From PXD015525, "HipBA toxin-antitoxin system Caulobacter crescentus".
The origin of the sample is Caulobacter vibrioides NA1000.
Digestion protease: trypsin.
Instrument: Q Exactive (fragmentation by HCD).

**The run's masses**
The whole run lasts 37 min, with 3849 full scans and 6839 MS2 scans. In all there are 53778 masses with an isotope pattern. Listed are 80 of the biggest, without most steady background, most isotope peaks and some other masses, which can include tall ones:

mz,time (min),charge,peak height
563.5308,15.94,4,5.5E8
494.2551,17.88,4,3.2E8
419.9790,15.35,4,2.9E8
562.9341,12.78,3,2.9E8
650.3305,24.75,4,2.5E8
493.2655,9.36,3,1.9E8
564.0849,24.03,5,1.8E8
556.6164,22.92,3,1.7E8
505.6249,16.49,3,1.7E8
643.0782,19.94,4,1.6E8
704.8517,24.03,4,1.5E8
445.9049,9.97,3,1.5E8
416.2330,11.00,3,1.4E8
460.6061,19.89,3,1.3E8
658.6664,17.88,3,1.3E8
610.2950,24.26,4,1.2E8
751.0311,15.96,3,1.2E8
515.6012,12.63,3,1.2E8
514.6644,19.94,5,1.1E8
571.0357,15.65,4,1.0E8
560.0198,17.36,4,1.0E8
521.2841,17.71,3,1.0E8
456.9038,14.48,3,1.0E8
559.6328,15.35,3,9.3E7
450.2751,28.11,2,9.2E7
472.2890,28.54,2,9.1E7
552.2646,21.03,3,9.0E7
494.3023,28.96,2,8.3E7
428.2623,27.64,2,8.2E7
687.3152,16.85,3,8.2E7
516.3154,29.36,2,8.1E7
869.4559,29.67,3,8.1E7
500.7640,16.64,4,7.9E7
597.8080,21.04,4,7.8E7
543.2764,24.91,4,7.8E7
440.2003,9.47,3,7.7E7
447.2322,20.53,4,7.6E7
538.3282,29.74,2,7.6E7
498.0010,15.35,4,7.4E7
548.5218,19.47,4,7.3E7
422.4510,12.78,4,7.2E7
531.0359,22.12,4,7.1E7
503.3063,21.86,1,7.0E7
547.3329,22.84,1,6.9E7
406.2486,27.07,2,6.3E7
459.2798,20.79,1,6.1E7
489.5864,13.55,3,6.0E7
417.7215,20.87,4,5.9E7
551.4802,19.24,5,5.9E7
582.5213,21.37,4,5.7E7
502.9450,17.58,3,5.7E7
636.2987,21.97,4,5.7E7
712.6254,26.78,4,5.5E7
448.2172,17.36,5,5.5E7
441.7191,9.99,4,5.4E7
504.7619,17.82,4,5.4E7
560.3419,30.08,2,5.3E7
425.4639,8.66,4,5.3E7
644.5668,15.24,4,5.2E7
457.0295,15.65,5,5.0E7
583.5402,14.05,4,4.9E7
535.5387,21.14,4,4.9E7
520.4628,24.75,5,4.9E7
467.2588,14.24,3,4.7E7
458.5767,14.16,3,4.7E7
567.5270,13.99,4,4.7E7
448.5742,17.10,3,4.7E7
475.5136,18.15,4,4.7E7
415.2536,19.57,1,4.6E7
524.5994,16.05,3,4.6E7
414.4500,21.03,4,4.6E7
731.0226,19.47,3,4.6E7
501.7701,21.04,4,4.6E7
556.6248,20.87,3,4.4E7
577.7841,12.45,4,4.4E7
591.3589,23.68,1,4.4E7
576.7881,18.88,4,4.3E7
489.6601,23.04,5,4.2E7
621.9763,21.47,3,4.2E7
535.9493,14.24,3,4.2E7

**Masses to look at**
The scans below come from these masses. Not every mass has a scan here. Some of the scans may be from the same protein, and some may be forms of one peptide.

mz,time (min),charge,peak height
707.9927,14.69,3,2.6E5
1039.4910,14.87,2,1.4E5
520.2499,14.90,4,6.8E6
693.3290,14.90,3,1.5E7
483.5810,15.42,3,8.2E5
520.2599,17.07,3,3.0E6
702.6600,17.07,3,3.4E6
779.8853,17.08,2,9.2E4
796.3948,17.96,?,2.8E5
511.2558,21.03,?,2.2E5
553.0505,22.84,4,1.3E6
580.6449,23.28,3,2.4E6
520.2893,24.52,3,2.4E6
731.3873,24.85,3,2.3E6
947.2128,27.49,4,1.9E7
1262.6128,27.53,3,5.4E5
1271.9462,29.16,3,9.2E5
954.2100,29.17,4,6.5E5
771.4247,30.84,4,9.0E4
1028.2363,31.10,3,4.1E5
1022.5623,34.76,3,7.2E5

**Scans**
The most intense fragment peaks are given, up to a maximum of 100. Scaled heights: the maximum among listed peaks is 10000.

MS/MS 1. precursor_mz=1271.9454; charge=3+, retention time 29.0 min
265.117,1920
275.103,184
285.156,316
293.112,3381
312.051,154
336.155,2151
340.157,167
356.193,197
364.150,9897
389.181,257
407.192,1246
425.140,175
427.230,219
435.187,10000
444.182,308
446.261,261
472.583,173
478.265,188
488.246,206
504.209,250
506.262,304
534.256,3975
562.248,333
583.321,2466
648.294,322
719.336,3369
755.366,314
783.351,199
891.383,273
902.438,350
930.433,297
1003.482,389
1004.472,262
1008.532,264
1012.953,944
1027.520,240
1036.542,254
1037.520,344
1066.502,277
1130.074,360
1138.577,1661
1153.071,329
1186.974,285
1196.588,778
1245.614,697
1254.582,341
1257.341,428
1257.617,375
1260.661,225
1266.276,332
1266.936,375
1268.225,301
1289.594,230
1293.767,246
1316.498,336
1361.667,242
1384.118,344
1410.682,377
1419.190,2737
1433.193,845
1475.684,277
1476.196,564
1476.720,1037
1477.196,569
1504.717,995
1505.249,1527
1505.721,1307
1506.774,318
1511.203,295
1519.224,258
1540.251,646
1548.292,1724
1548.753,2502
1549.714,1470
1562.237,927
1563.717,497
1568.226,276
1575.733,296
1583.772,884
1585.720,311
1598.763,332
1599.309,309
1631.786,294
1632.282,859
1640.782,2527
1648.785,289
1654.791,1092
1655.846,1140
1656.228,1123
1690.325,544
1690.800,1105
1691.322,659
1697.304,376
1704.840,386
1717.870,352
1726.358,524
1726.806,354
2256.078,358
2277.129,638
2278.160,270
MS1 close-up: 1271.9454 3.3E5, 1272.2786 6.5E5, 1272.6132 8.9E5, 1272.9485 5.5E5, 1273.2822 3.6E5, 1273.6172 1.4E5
Plausible peptides:
* (+27.99)-TYAAVNASGNPSYVDGFGPRLPGYSQLTFGDHDAIK - good, 90%
Matched peaks: 446.261 y4, 583.321 y5, 755.366 y7, 902.438 y8, 1003.482 y9, 1648.785 y15, 1036.542 y19++, 1138.577 y21++, 1245.614 y23++, 1419.190 y26++, 1476.196 y27++, 1504.717 y28++, 1583.772 y30++, 1640.782 y31++, 1690.325 y32++, 293.112 b2, 364.150 b3, 435.187 b4, 534.256 b5, 648.294 b6, 719.336 b7, 1476.720 y13-H2O, 1631.786 y15-NH3, 1027.520 y19-H2O++, 1130.074 y21-NH3++, 1361.667 y25-H2O++, 1410.682 y26-NH3++, 1632.282 y31-NH3++, 275.103 b2-H2O, 1549.714 b30-H2O++, 265.117 a2, 336.155 a3, 407.192 a4, 506.262 a5, 1266.276 prec-NH3+++, 285.156 internal AVN, 356.193 internal AAVN, 425.140 internal GDHD, 562.248 internal PSYVD

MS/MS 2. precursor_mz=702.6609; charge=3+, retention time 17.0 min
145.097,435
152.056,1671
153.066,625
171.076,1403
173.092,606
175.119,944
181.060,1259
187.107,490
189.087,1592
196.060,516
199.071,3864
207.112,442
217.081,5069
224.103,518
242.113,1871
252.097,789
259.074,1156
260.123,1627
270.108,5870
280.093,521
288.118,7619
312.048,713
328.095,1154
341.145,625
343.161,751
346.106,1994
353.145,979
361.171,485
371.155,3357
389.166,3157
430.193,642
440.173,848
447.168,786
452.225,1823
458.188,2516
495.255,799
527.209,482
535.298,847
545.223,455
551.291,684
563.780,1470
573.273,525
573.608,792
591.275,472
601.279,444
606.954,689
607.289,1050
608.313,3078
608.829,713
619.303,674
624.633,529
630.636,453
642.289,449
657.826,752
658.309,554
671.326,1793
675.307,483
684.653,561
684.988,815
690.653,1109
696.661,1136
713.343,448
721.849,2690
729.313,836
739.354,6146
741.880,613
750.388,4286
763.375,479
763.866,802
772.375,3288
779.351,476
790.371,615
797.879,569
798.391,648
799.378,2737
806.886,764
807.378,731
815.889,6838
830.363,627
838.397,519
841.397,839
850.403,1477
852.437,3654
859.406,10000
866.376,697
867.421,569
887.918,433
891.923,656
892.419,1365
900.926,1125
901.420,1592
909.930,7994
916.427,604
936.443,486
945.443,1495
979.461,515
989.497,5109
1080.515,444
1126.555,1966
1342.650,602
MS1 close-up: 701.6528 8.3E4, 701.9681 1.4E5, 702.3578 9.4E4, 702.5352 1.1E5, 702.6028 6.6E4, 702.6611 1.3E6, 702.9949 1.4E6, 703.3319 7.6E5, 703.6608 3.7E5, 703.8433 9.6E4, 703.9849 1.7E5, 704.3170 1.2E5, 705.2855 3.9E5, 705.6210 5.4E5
Plausible peptides:
* (+27.99)-STATSSTTSQHHIMGVYNR - good, 90%
Matched peaks: 175.119 y1, 452.225 y3, 551.291 y4, 608.313 y5, 739.354 y6, 852.437 y7, 989.497 y8, 495.255 y8++, 1126.555 y9, 563.780 y9++, 671.326 y11++, 721.849 y12++, 772.375 y13++, 815.889 y14++, 859.406 y15++, 909.930 y16++, 606.954 y16+++, 945.443 y17++, 630.636 y17+++, 217.081 b2, 288.118 b3, 389.166 b4, 619.303 y10-NH3++, 713.343 y12-NH3++, 763.375 y13-H2O++, 763.866 y13-NH3++, 806.886 y14-H2O++, 807.378 y14-NH3++, 850.403 y15-H2O++, 900.926 y16-H2O++, 901.420 y16-NH3++, 936.443 y17-H2O++, 199.071 b2-H2O, 270.108 b3-H2O, 371.155 b4-H2O, 458.188 b5-H2O, 545.223 b6-H2O, 675.307 b13-H2O++, 189.087 a2, 260.123 a3, 361.171 a4, 696.661 prec-H2O+++, 145.097 internal TA-CO, 173.092 internal TA, 607.289 y16+++ iso1

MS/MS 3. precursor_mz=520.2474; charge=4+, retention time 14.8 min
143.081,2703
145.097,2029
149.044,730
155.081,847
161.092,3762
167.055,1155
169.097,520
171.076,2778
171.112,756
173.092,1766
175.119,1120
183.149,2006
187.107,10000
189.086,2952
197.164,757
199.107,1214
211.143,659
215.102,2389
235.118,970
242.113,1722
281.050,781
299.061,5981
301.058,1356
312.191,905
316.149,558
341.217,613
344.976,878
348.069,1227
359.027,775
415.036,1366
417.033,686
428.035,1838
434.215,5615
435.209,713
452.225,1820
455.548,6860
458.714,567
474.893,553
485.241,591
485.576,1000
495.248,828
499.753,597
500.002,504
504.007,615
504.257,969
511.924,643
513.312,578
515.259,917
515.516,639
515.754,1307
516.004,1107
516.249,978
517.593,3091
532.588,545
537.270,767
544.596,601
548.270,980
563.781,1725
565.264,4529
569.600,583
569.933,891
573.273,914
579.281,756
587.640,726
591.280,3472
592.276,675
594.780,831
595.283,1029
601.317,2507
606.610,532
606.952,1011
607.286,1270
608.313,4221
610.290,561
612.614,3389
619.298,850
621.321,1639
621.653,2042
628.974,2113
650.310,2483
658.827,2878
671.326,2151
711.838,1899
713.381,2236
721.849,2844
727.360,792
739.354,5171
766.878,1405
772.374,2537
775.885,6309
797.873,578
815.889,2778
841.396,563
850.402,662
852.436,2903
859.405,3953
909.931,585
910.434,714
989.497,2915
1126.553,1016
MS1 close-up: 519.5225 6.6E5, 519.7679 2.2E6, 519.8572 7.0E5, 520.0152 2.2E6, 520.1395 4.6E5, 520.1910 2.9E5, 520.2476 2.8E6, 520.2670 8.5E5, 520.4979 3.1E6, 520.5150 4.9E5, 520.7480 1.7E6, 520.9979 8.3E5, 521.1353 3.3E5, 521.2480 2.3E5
Against scan 2, the neutral mass is about 28.00 Da lighter. Shared peaks include that scan's y9++, y11++, y12++, y13++, y14++, y15++, y16++ and y16+++. Moved by the same mass: that scan's b2 to 189.086.
Plausible peptides:
* STATSSTTSQHHIMGVYNR - firm, 99%
Matched peaks: 175.119 y1, 452.225 y3, 608.313 y5, 739.354 y6, 852.436 y7, 989.497 y8, 495.248 y8++, 1126.553 y9, 563.781 y9++, 671.326 y11++, 721.849 y12++, 772.374 y13++, 815.889 y14++, 859.405 y15++, 573.273 y15+++, 909.931 y16++, 606.952 y16+++, 189.086 b2, 434.215 y3-H2O, 619.298 y10-NH3++, 850.402 y15-H2O++, 171.076 b2-H2O, 242.113 b3-H2O, 161.092 a2, 607.286 y16+++ iso1, 910.434 y16++ iso1

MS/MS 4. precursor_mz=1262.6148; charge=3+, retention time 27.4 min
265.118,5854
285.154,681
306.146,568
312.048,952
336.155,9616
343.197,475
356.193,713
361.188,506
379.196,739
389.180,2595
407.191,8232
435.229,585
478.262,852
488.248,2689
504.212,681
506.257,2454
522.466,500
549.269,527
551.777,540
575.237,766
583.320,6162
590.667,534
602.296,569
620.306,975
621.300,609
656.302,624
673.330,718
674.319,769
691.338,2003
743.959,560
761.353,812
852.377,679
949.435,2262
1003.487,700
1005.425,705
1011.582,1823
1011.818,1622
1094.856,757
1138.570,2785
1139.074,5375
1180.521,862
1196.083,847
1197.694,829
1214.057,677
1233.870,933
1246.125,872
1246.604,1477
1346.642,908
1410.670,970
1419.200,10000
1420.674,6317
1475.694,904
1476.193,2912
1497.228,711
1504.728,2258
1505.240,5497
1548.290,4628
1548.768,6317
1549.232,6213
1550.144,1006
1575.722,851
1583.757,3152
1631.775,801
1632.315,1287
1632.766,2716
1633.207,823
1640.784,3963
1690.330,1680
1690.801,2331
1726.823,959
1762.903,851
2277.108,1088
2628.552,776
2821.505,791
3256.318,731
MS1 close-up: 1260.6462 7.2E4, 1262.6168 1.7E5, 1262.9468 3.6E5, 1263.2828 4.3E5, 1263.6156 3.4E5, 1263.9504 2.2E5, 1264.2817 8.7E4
Compared with scan 1, this peptide measures about 27.99 Da lighter. The peaks in common include scan 1's y9, y21++, y26++, y27++, y28++, y30++, y31++ and y32++. Shifted by that mass: scan 1's b2 to 265.118, b3 to 336.155, b4 to 407.191, b5 to 506.257, b6 to 620.306.
Plausible peptides:
* TYAAVNASGNPSYVDGFGPRLPGYSQLTFGDHDAIK - good, 90%
Matched peaks: 583.320 y5, 1003.487 y9, 1138.570 y21++, 1196.083 y22++, 1419.200 y26++, 1476.193 y27++, 1504.728 y28++, 1583.757 y30++, 1640.784 y31++, 1690.330 y32++, 265.118 b2, 336.155 b3, 407.191 b4, 506.257 b5, 620.306 b6, 691.338 b7, 949.435 b10, 1631.775 y15-NH3, 1410.670 y26-NH3++, 389.180 b4-H2O, 488.248 b5-H2O, 602.296 b6-H2O, 673.330 b7-H2O, 674.319 b7-NH3, 761.353 b8-NH3, 379.196 a4, 478.262 a5, 285.154 internal AVN, 306.146 internal YAA, 343.197 internal QLT, 356.193 internal AAVN, 1139.074 y21++ iso1, 1505.240 y28++ iso1

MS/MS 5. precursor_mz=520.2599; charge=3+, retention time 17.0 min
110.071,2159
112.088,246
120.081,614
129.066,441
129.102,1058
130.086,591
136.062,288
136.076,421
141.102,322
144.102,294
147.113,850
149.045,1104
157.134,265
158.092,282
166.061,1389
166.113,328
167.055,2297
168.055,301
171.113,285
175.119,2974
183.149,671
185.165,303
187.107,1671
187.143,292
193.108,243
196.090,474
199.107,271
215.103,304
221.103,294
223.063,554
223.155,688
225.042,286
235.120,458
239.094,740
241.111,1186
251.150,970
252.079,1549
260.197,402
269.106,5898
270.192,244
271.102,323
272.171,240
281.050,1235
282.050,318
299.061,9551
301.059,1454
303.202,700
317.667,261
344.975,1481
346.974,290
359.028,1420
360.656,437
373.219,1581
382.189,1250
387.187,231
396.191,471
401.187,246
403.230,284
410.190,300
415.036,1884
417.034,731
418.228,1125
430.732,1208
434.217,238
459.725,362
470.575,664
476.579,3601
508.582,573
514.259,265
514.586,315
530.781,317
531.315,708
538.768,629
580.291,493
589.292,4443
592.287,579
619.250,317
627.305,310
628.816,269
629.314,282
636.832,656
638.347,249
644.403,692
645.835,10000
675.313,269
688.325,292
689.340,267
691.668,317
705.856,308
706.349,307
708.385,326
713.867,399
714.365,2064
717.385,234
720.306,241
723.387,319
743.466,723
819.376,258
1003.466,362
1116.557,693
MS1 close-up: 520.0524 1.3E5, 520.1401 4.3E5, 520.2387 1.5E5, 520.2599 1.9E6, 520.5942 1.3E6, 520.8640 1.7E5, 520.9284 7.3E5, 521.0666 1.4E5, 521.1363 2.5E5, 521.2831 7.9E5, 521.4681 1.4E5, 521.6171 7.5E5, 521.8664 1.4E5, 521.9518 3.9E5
Plausible peptides:
* MHLTSEDRSVLDR - firm, 99%
Matched peaks: 175.119 y1, 403.230 y3, 373.219 y6++, 430.732 y7++, 538.768 y9++, 589.292 y10++, 645.835 y11++, 714.365 y12++, 476.579 y12+++, 269.106 b2, 382.189 b3, 158.092 y1-NH3, 580.291 y10-H2O++, 636.832 y11-H2O++, 705.856 y12-NH3++, 241.111 a2, 514.259 prec-H2O+++, 514.586 prec-NH3+++, 110.071 imm(H), 112.088 imm(R-NH3)

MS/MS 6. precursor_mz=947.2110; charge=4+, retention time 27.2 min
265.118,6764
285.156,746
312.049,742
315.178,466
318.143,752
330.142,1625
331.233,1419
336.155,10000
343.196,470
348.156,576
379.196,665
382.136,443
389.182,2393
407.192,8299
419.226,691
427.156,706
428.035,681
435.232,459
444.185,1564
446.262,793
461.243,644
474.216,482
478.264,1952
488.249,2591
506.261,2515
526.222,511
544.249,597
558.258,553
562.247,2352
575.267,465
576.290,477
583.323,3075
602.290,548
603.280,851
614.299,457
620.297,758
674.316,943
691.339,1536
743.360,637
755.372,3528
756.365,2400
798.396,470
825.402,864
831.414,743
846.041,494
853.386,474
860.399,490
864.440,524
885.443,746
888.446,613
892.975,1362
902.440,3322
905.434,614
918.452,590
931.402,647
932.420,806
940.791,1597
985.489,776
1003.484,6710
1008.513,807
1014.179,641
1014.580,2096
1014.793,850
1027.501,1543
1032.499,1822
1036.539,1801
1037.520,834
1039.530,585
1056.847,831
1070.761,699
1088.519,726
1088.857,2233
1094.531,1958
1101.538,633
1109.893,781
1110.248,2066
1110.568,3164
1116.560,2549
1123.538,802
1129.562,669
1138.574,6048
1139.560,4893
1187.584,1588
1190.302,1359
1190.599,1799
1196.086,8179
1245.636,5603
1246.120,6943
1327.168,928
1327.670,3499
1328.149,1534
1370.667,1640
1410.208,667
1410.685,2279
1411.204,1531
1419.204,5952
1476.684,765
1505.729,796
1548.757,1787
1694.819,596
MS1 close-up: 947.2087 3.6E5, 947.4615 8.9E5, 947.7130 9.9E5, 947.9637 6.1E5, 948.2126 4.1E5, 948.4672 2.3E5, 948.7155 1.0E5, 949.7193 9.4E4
Same neutral mass as scan 4, in a different charge state and at about the same time. The peaks in common include scan 4's b5, b6, b7, y5, y9, y21++, y22++ and y26++.
Plausible peptides:
* TYAAVNASGNPSYVDGFGPRLPGYSQLTFGDHDAIK - firm, 99%
Matched peaks: 331.233 y3, 446.262 y4, 583.323 y5, 755.372 y7, 902.440 y8, 1003.484 y9, 1116.560 y10, 1036.539 y19++, 1138.574 y21++, 1196.086 y22++, 1245.636 y23++, 1327.168 y24++, 1370.667 y25++, 1419.204 y26++, 1032.499 y29+++, 265.118 b2, 336.155 b3, 407.192 b4, 506.261 b5, 620.297 b6, 691.339 b7, 985.489 y9-H2O, 614.299 y11-NH3++, 1101.538 y20-NH3++, 1129.562 y21-H2O++, 1187.584 y22-NH3++, 1410.208 y26-H2O++, 1410.685 y26-NH3++, 318.143 b3-H2O, 389.182 b4-H2O, 488.249 b5-H2O, 602.290 b6-H2O, 603.280 b6-NH3, 674.316 b7-NH3, 932.420 b10-NH3, 379.196 a4, 478.264 a5, 285.156 internal AVN, 330.142 internal NASG, 343.196 internal QLT, 348.156 internal PSY, 419.226 internal LTFG, 562.247 internal PSYVD

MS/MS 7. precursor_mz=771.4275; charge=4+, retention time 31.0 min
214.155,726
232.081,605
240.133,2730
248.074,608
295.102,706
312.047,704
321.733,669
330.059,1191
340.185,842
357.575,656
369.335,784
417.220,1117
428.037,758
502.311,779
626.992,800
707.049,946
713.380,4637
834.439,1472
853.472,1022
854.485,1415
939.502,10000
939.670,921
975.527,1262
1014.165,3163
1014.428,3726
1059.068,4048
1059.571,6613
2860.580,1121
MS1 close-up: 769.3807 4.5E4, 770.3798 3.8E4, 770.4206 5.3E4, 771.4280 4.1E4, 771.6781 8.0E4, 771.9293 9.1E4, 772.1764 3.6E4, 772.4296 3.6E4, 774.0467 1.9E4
Plausible peptides:
* QILLDAAAGLPAAPLEIPLTPSREIDANGR - tentative, 60%
Matched peaks: 417.220 y4, 713.380 y13++, 834.439 y15++, 939.502 y17++, 1059.068 y20++, 853.472 b9, 214.155 a2, 240.133 internal PAA, 340.185 internal PLE, 1059.571 y20++ iso1

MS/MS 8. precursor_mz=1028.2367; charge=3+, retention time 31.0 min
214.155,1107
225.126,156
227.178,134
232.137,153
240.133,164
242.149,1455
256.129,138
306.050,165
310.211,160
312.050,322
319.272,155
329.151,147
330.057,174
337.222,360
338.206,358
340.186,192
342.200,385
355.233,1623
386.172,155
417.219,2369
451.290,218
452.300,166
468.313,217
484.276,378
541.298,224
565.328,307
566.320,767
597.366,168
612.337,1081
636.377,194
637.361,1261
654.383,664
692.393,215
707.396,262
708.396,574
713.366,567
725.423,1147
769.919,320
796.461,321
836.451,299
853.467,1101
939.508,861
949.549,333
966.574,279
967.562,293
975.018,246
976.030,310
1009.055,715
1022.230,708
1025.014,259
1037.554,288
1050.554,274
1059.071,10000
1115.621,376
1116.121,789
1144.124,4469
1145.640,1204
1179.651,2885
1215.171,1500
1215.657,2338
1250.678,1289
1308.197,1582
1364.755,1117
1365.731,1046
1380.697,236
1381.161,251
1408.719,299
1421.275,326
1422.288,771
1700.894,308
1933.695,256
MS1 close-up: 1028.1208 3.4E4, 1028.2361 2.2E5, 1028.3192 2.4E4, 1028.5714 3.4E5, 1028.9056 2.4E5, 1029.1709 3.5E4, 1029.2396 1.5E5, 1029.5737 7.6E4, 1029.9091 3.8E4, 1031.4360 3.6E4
Plausible peptides:
* QILLDAAAGLPAAPLEIPLTPSREIDANGR - firm, 99%
Matched peaks: 232.137 y2, 417.219 y4, 713.366 y13++, 769.919 y14++, 939.508 y17++, 975.018 y18++, 1059.071 y20++, 1115.621 y21++, 1144.124 y22++, 1179.651 y23++, 1215.171 y24++, 1250.678 y25++, 1308.197 y26++, 1364.755 y27++, 1421.275 y28++, 242.149 b2, 355.233 b3, 468.313 b4, 654.383 b6, 725.423 b7, 796.461 b8, 853.467 b9, 966.574 b10, 329.151 y3-NH3, 1408.719 y13-NH3, 1050.554 y20-NH3++, 225.126 b2-NH3, 337.222 b3-H2O, 338.206 b3-NH3, 451.290 b4-NH3, 565.328 b5-H2O, 566.320 b5-NH3, 636.377 b6-H2O, 637.361 b6-NH3, 707.396 b7-H2O, 708.396 b7-NH3, 836.451 b9-NH3, 949.549 b10-NH3, 214.155 a2, 1022.230 prec-H2O+++, 240.133 internal PAA, 340.186 internal PLE, 342.200 internal LLD, 1116.121 y21++ iso1

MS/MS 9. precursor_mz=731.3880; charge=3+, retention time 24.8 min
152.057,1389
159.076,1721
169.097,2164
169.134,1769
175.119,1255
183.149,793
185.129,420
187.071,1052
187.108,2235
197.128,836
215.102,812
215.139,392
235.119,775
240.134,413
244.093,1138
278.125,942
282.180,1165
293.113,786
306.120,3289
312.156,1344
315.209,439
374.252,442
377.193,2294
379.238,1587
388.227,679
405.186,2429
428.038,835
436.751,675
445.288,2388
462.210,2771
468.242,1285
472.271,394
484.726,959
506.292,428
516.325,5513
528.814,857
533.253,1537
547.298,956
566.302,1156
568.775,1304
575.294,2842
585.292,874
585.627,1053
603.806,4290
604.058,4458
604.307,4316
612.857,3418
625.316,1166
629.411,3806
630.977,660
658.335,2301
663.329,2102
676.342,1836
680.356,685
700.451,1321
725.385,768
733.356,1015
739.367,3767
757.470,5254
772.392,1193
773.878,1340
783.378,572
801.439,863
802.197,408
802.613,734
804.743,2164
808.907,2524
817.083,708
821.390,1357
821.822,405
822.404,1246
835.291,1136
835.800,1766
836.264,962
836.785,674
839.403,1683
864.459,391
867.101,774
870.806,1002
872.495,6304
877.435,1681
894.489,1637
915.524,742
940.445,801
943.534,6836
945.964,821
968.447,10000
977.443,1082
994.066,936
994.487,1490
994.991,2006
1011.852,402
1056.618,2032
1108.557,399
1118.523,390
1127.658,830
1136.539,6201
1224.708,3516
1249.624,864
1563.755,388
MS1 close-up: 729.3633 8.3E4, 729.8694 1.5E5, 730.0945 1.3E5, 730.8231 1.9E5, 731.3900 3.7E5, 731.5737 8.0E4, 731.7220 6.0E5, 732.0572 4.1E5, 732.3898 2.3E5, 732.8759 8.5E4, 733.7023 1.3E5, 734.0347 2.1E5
Plausible peptides:
* (-17.03)-QGHVGLTYEPALADGALAAARK - firm, 99%
Matched peaks: 374.252 y3, 445.288 y4, 516.325 y5, 629.411 y6, 315.209 y6++, 700.451 y7, 757.470 y8, 379.238 y8++, 872.495 y9, 436.751 y9++, 943.534 y10, 472.271 y10++, 1056.618 y11, 528.814 y11++, 1127.658 y12, 1224.708 y13, 612.857 y13++, 894.489 y18++, 306.120 b3, 405.186 b4, 462.210 b5, 575.294 b6, 676.342 b7, 839.403 b8, 968.447 b9, 484.726 b9++, 533.253 b10++, 1136.539 b11, 568.775 b11++, 1249.624 b12, 625.316 b12++, 1563.755 b16, 658.335 b7-H2O, 821.390 b8-H2O, 1118.523 b11-H2O, 278.125 a3, 377.193 a4, 547.298 a6, 725.385 prec-H2O+++, 159.076 internal AD-CO, 169.097 internal PA, 185.129 internal AL, 187.071 internal AD, 197.128 internal LT-H2O, 215.139 internal LT, 244.093 internal ADG, 282.180 internal PAL, 293.113 internal YE, 468.242 internal PALAD

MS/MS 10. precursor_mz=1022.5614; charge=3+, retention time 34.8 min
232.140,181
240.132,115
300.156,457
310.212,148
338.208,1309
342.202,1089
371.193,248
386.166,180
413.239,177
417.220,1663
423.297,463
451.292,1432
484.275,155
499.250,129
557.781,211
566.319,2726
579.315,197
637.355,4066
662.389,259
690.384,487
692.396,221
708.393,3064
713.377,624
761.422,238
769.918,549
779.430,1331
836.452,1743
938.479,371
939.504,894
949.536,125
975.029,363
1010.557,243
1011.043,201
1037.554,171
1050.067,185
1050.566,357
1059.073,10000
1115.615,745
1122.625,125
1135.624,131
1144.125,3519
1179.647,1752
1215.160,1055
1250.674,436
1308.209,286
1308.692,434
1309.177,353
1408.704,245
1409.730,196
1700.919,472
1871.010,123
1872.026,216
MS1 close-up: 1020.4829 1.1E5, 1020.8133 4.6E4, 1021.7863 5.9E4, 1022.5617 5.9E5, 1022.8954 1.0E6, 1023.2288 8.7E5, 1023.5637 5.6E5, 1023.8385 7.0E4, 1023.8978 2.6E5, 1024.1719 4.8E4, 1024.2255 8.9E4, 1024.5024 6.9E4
Compared with scan 8, the neutral mass is about 17.03 Da lighter. Recurring here: scan 8's y17++, y18++, y20++, y21++, y22++, y23++, y24++ and y25++. Shifted by that mass: that scan's b3 to 338.208, b4 to 451.292, b6 to 637.355, b7 to 708.393, b8 to 779.430.
Plausible peptides:
* (-17.03)-QILLDAAAGLPAAPLEIPLTPSREIDANGR - firm, 99%
Matched peaks: 232.140 y2, 417.220 y4, 557.781 y10++, 713.377 y13++, 769.918 y14++, 939.504 y17++, 975.029 y18++, 1059.073 y20++, 1115.615 y21++, 1144.125 y22++, 1179.647 y23++, 1215.160 y24++, 1250.674 y25++, 338.208 b3, 451.292 b4, 566.319 b5, 637.355 b6, 708.393 b7, 779.430 b8, 836.452 b9, 949.536 b10, 1050.067 y20-H2O++, 1050.566 y20-NH3++, 690.384 b7-H2O, 761.422 b8-H2O, 310.212 a3, 423.297 a4, 240.132 internal PAA, 300.156 internal LDA, 342.202 internal LLD, 371.193 internal LDAA, 413.239 internal LLDA, 579.315 internal PAAPLE

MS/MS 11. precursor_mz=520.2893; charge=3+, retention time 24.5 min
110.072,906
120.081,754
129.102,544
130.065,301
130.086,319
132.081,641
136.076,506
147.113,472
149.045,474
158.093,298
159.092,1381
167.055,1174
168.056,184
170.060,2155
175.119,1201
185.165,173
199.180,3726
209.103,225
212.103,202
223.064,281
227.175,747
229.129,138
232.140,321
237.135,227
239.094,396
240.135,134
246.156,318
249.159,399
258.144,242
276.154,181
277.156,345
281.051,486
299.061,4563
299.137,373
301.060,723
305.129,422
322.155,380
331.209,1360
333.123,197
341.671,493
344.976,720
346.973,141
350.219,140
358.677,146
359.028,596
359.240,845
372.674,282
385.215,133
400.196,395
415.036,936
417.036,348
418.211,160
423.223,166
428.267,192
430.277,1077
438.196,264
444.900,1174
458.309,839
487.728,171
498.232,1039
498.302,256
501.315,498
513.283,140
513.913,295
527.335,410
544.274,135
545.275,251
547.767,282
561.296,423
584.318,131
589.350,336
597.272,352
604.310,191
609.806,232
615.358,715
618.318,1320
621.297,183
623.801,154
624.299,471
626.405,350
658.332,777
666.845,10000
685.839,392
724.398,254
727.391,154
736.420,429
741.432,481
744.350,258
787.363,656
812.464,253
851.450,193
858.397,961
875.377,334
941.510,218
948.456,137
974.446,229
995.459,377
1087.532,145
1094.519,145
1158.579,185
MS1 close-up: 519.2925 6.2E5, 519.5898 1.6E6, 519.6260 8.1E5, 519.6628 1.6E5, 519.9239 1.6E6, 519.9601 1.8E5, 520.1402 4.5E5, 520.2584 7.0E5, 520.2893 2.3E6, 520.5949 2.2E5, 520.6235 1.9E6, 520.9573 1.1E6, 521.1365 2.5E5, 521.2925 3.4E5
Plausible peptides:
* LIPNNRDFMVLAR - firm, 99%
Matched peaks: 175.119 y1, 246.156 y2, 359.240 y3, 458.309 y4, 589.350 y5, 736.420 y6, 851.450 y7, 561.296 y9++, 618.318 y10++, 666.845 y11++, 444.900 y11+++, 227.175 b2, 158.093 y1-NH3, 229.129 y2-NH3, 609.806 y10-NH3++, 658.332 y11-NH3++, 199.180 a2, 597.272 internal PNNRD, 120.081 imm(F)
Likely also present: KWIVVDAENAVVGR (3+, m/z 519.29): 232.140 y2, 331.209 y3, 428.267 b3, 430.277 y4, 501.315 y5, 527.335 b4, 615.358 y6, 626.405 b5, 741.432 b6, 812.464 b7, 941.510 b8

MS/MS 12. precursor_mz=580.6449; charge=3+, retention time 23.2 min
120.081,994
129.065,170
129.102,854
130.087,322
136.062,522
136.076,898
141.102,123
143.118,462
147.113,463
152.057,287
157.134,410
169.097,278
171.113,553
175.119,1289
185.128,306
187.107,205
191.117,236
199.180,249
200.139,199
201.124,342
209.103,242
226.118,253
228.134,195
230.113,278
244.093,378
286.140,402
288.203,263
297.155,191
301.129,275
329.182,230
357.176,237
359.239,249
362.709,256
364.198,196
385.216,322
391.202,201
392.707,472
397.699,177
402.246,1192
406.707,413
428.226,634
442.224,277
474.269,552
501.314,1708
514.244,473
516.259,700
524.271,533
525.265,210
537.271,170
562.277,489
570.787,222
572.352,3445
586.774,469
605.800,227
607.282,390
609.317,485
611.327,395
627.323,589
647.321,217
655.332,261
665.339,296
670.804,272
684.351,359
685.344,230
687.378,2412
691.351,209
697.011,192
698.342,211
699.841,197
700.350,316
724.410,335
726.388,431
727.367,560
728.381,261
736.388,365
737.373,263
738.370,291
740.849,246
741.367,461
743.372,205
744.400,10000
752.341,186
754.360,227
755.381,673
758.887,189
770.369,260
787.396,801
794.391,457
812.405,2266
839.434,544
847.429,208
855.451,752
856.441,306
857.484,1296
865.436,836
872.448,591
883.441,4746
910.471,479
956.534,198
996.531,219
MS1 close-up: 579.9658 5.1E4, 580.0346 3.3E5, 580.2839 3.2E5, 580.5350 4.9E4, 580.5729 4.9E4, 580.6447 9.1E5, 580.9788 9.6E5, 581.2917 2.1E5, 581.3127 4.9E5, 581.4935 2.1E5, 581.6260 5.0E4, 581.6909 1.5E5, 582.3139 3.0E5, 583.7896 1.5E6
Plausible peptides:
* AFGHTIGAGAIGDAVNIR - firm, 99%
Matched peaks: 175.119 y1, 288.203 y2, 402.246 y3, 501.314 y4, 572.352 y5, 687.378 y6, 744.400 y7, 857.484 y8, 514.244 b5, 627.323 b6, 684.351 b7, 755.381 b8, 812.405 b9, 406.707 b9++, 883.441 b10, 442.224 b10++, 996.531 b11, 385.216 y3-NH3, 726.388 y7-H2O, 727.367 y7-NH3, 609.317 b6-H2O, 737.373 b8-H2O, 794.391 b9-H2O, 397.699 b9-H2O++, 865.436 b10-H2O, 191.117 a2, 855.451 a10, 129.065 internal GA, 143.118 internal IG-CO, 157.134 internal AI-CO, 171.113 internal IG, 185.128 internal AI, 200.139 internal NI-CO, 228.134 internal NI, 244.093 internal GDA, 286.140 internal IGD, 357.176 internal AIGD, 120.081 imm(F)

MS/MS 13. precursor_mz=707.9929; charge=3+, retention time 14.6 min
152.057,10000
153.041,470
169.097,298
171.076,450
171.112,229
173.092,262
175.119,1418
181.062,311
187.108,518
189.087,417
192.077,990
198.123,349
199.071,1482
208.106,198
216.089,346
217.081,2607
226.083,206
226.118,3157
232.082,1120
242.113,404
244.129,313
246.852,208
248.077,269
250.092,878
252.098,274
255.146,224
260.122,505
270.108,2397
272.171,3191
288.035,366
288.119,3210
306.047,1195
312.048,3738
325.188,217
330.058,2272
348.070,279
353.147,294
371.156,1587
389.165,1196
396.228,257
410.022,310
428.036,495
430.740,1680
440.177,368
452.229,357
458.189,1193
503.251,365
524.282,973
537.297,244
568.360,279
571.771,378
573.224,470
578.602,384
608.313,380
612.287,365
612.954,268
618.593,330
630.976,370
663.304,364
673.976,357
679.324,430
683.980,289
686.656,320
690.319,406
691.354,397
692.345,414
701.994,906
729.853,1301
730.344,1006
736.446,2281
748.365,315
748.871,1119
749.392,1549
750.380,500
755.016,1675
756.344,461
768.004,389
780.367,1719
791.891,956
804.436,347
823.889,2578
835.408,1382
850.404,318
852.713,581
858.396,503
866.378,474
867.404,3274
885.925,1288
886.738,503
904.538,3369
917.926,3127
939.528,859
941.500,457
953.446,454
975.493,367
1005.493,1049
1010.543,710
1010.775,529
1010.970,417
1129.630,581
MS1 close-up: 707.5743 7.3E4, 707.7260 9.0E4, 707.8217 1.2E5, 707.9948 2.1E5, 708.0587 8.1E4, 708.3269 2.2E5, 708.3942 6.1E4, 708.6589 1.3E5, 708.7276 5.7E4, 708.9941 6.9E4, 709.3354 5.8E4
Compared with scan 2, this peptide measures about 16.00 Da heavier. Shared peaks include scan 2's b2, b3, b4, y1, y3 and y5. Shifted by that mass, divided by the ion's charge: that scan's y8 to 1005.493, y8++ to 503.251, y11++ to 679.324, y12++ to 729.853, y13++ to 780.367.
Plausible peptides:
* (+27.99)-STATSSTTSQHHIM(+15.99)GVYNR - good, 90%
Matched peaks: 175.119 y1, 452.229 y3, 608.313 y5, 1005.493 y8, 503.251 y8++, 679.324 y11++, 729.853 y12++, 780.367 y13++, 823.889 y14++, 867.404 y15++, 917.926 y16++, 612.287 y16+++, 953.446 y17++, 217.081 b2, 288.119 b3, 389.165 b4, 691.354 y6-CH4SO, 804.436 y7-CH4SO, 941.500 y8-CH4SO, 791.891 y14-CH4SO++, 835.408 y15-CH4SO++, 858.396 y15-H2O++, 885.925 y16-CH4SO++, 199.071 b2-H2O, 270.108 b3-H2O, 371.156 b4-H2O, 458.189 b5-H2O, 189.087 a2, 260.122 a3, 686.656 prec-CH4SO+++, 701.994 prec-H2O+++

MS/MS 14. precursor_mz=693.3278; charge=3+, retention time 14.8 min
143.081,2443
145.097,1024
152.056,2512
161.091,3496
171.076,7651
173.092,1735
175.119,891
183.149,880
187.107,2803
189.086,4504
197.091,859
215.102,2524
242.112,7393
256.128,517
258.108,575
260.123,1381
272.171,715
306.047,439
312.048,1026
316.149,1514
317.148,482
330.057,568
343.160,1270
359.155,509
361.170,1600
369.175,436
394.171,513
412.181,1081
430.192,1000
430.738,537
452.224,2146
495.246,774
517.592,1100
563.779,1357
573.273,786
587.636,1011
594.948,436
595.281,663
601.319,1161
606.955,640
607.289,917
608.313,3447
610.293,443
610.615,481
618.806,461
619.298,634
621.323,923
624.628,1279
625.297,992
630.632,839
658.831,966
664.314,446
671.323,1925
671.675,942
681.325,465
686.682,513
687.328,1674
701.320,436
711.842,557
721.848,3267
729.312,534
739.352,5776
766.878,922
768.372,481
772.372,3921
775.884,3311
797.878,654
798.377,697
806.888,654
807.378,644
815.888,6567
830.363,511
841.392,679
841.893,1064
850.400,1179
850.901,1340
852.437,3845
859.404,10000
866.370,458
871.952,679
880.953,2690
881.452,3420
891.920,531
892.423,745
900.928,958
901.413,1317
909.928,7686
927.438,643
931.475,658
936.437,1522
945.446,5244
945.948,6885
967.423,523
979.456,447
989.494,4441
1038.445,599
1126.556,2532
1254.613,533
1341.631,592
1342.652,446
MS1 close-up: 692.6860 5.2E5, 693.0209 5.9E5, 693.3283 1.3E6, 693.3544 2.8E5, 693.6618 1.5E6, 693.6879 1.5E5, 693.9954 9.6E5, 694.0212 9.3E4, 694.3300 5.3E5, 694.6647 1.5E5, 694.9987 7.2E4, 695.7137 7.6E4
Same neutral mass as scan 3, in a different charge state and at about the same time. Recurring here: that scan's y9++, y11++, y12++, y13++, y14++, y15++, y16++ and y16+++.
Plausible peptides:
* STATSSTTSQHHIMGVYNR - firm, 99%
Matched peaks: 175.119 y1, 452.224 y3, 608.313 y5, 739.352 y6, 852.437 y7, 989.494 y8, 495.246 y8++, 1126.556 y9, 563.779 y9++, 1254.613 y10, 1341.631 y11, 671.323 y11++, 721.848 y12++, 772.372 y13++, 815.888 y14++, 859.404 y15++, 909.928 y16++, 606.955 y16+++, 945.446 y17++, 630.632 y17+++, 664.314 y18+++, 189.086 b2, 260.123 b3, 361.170 b4, 619.298 y10-NH3++, 806.888 y14-H2O++, 807.378 y14-NH3++, 850.400 y15-H2O++, 900.928 y16-H2O++, 901.413 y16-NH3++, 936.437 y17-H2O++, 171.076 b2-H2O, 242.112 b3-H2O, 343.160 b4-H2O, 430.192 b5-H2O, 161.091 a2, 687.328 prec-H2O+++, 145.097 internal TA-CO, 173.092 internal TA, 607.289 y16+++ iso1, 850.901 y15-H2O++ iso1, 945.948 y17++ iso1

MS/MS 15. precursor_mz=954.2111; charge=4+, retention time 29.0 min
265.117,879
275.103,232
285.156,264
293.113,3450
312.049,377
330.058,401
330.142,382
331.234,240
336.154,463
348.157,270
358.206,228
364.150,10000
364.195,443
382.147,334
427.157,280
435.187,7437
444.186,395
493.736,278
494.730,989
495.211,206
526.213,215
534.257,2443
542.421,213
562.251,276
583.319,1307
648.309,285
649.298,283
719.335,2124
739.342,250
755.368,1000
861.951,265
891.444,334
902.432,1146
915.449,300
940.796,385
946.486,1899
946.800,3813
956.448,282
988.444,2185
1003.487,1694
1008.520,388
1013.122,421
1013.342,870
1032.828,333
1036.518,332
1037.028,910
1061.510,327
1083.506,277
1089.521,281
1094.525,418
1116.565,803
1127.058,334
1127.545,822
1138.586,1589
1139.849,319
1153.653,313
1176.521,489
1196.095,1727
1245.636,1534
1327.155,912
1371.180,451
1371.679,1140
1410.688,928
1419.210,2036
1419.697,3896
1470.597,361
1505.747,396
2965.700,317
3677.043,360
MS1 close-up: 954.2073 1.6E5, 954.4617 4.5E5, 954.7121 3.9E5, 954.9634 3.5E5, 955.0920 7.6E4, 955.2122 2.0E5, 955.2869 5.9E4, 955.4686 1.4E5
The same neutral mass as scan 1, at another charge and at about the same time. Shared peaks include that scan's b7, y5, y7, y8, y9, y21++, y23++ and y26++.
Plausible peptides:
* (+27.99)-TYAAVNASGNPSYVDGFGPRLPGYSQLTFGDHDAIK - good, 90%
Matched peaks: 331.234 y3, 583.319 y5, 755.368 y7, 902.432 y8, 1003.487 y9, 1116.565 y10, 1036.518 y19++, 1138.586 y21++, 1196.095 y22++, 1245.636 y23++, 1327.155 y24++, 1419.210 y26++, 293.113 b2, 364.150 b3, 435.187 b4, 534.257 b5, 648.309 b6, 719.335 b7, 1083.506 b21++, 493.736 y9-NH3++, 739.342 y13-NH3++, 1410.688 y26-NH3++, 275.103 b2-H2O, 265.117 a2, 336.154 a3, 285.156 internal AVN, 330.142 internal NASG, 348.157 internal PSY, 562.251 internal PSYVD

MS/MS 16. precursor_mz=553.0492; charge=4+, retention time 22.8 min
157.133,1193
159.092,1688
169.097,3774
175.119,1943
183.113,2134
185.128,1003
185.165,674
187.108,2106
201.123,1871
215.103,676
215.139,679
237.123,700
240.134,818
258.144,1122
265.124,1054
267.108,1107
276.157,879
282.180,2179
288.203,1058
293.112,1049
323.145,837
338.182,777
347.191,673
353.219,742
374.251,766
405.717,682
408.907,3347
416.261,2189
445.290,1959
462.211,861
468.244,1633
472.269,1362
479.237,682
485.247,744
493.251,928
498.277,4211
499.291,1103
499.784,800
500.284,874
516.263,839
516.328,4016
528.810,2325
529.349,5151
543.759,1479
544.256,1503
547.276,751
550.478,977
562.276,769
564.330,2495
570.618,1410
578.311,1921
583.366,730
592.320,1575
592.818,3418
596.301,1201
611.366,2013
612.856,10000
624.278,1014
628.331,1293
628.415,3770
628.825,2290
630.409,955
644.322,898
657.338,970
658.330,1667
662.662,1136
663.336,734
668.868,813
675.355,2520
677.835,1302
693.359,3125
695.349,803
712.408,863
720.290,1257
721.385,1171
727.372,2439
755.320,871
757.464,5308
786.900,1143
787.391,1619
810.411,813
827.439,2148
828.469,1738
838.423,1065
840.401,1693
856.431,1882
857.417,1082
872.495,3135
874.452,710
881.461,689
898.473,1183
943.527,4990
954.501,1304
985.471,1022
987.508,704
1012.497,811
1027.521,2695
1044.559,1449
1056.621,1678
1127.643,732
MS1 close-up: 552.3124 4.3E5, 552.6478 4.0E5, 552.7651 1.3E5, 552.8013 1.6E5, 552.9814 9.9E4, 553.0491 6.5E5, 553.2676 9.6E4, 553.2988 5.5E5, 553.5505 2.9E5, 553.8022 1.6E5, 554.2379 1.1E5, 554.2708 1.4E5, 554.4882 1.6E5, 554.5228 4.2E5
Against scan 9, this peptide measures about 17.03 Da heavier. Shared peaks include that scan's y8, y9, y10, y10++, y11, y11++, y12 and y13++. Shifted by that mass: scan 9's b3 to 323.145, b5 to 479.237, b6 to 592.320, b7 to 693.359, b8 to 856.431.
Plausible peptides:
* QGHVGLTYEPALADGALAAARK - firm, 99%
Matched peaks: 374.251 y3, 445.290 y4, 516.328 y5, 757.464 y8, 872.495 y9, 943.527 y10, 472.269 y10++, 1056.621 y11, 528.810 y11++, 1127.643 y12, 564.330 y12++, 612.856 y13++, 408.907 y13+++, 323.145 b3, 479.237 b5, 592.320 b6, 693.359 b7, 347.191 b7++, 856.431 b8, 985.471 b9, 499.291 y5-NH3, 668.868 y14-NH3++, 462.211 b5-NH3, 675.355 b7-H2O, 338.182 b7-H2O++, 838.423 b8-H2O, 282.180 internal PAL, 353.219 internal PALA, 468.244 internal PALAD

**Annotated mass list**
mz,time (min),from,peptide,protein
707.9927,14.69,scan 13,(+27.99)-STATSSTTSQHHIM(+15.99)GVYNR,argD2
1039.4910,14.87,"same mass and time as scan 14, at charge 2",STATSSTTSQHHIMGVYNR,argD2
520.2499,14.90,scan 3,STATSSTTSQHHIMGVYNR,argD2
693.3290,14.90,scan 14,STATSSTTSQHHIMGVYNR,argD2
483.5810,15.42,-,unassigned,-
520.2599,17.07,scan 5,MHLTSEDRSVLDR,Carboxypeptidase G2 (A0A0H3C8N3)
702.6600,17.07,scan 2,(+27.99)-STATSSTTSQHHIMGVYNR,argD2
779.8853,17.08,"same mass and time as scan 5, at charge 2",MHLTSEDRSVLDR,Carboxypeptidase G2 (A0A0H3C8N3)
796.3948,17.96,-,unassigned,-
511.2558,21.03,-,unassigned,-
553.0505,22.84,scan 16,QGHVGLTYEPALADGALAAARK,Carboxypeptidase G2 (A0A0H3C8N3)
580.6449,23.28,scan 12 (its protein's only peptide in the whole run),AFGHTIGAGAIGDAVNIR,YceI-like domain protein (A0A0H3C990) (rests on one peptide)
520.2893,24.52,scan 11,LIPNNRDFMVLAR,argD2
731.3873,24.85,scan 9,(-17.03)-QGHVGLTYEPALADGALAAARK,Carboxypeptidase G2 (A0A0H3C8N3)
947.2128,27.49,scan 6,TYAAVNASGNPSYVDGFGPRLPGYSQLTFGDHDAIK,argD2
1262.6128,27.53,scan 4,TYAAVNASGNPSYVDGFGPRLPGYSQLTFGDHDAIK,argD2
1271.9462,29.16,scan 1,(+27.99)-TYAAVNASGNPSYVDGFGPRLPGYSQLTFGDHDAIK,argD2
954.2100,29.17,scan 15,(+27.99)-TYAAVNASGNPSYVDGFGPRLPGYSQLTFGDHDAIK,argD2
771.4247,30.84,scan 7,QILLDAAAGLPAAPLEIPLTPSREIDANGR (uncertain),"Carboxypeptidase G2 (A0A0H3C8N3), if the peptide is right"
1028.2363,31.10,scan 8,QILLDAAAGLPAAPLEIPLTPSREIDANGR,Carboxypeptidase G2 (A0A0H3C8N3)
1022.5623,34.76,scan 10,(-17.03)-QILLDAAAGLPAAPLEIPLTPSREIDANGR,Carboxypeptidase G2 (A0A0H3C8N3)

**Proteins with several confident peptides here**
- Scans 1, 2, 3, 4, 6, 11, 13, 14 and 15: 3 peptides of Acetylornithine aminotransferase 2 (argD2, Q9A652). These scans cover residues 2-20, 142-177 and 346-358 of its 405 residues.
- Scans 5, 8, 9, 10 and 16: 3 peptides of Carboxypeptidase G2 (CCNA_01677, A0A0H3C8N3). These scans cover residues 1-13, 46-75 and 182-203 of its 414 residues. Scan 7 may belong here too.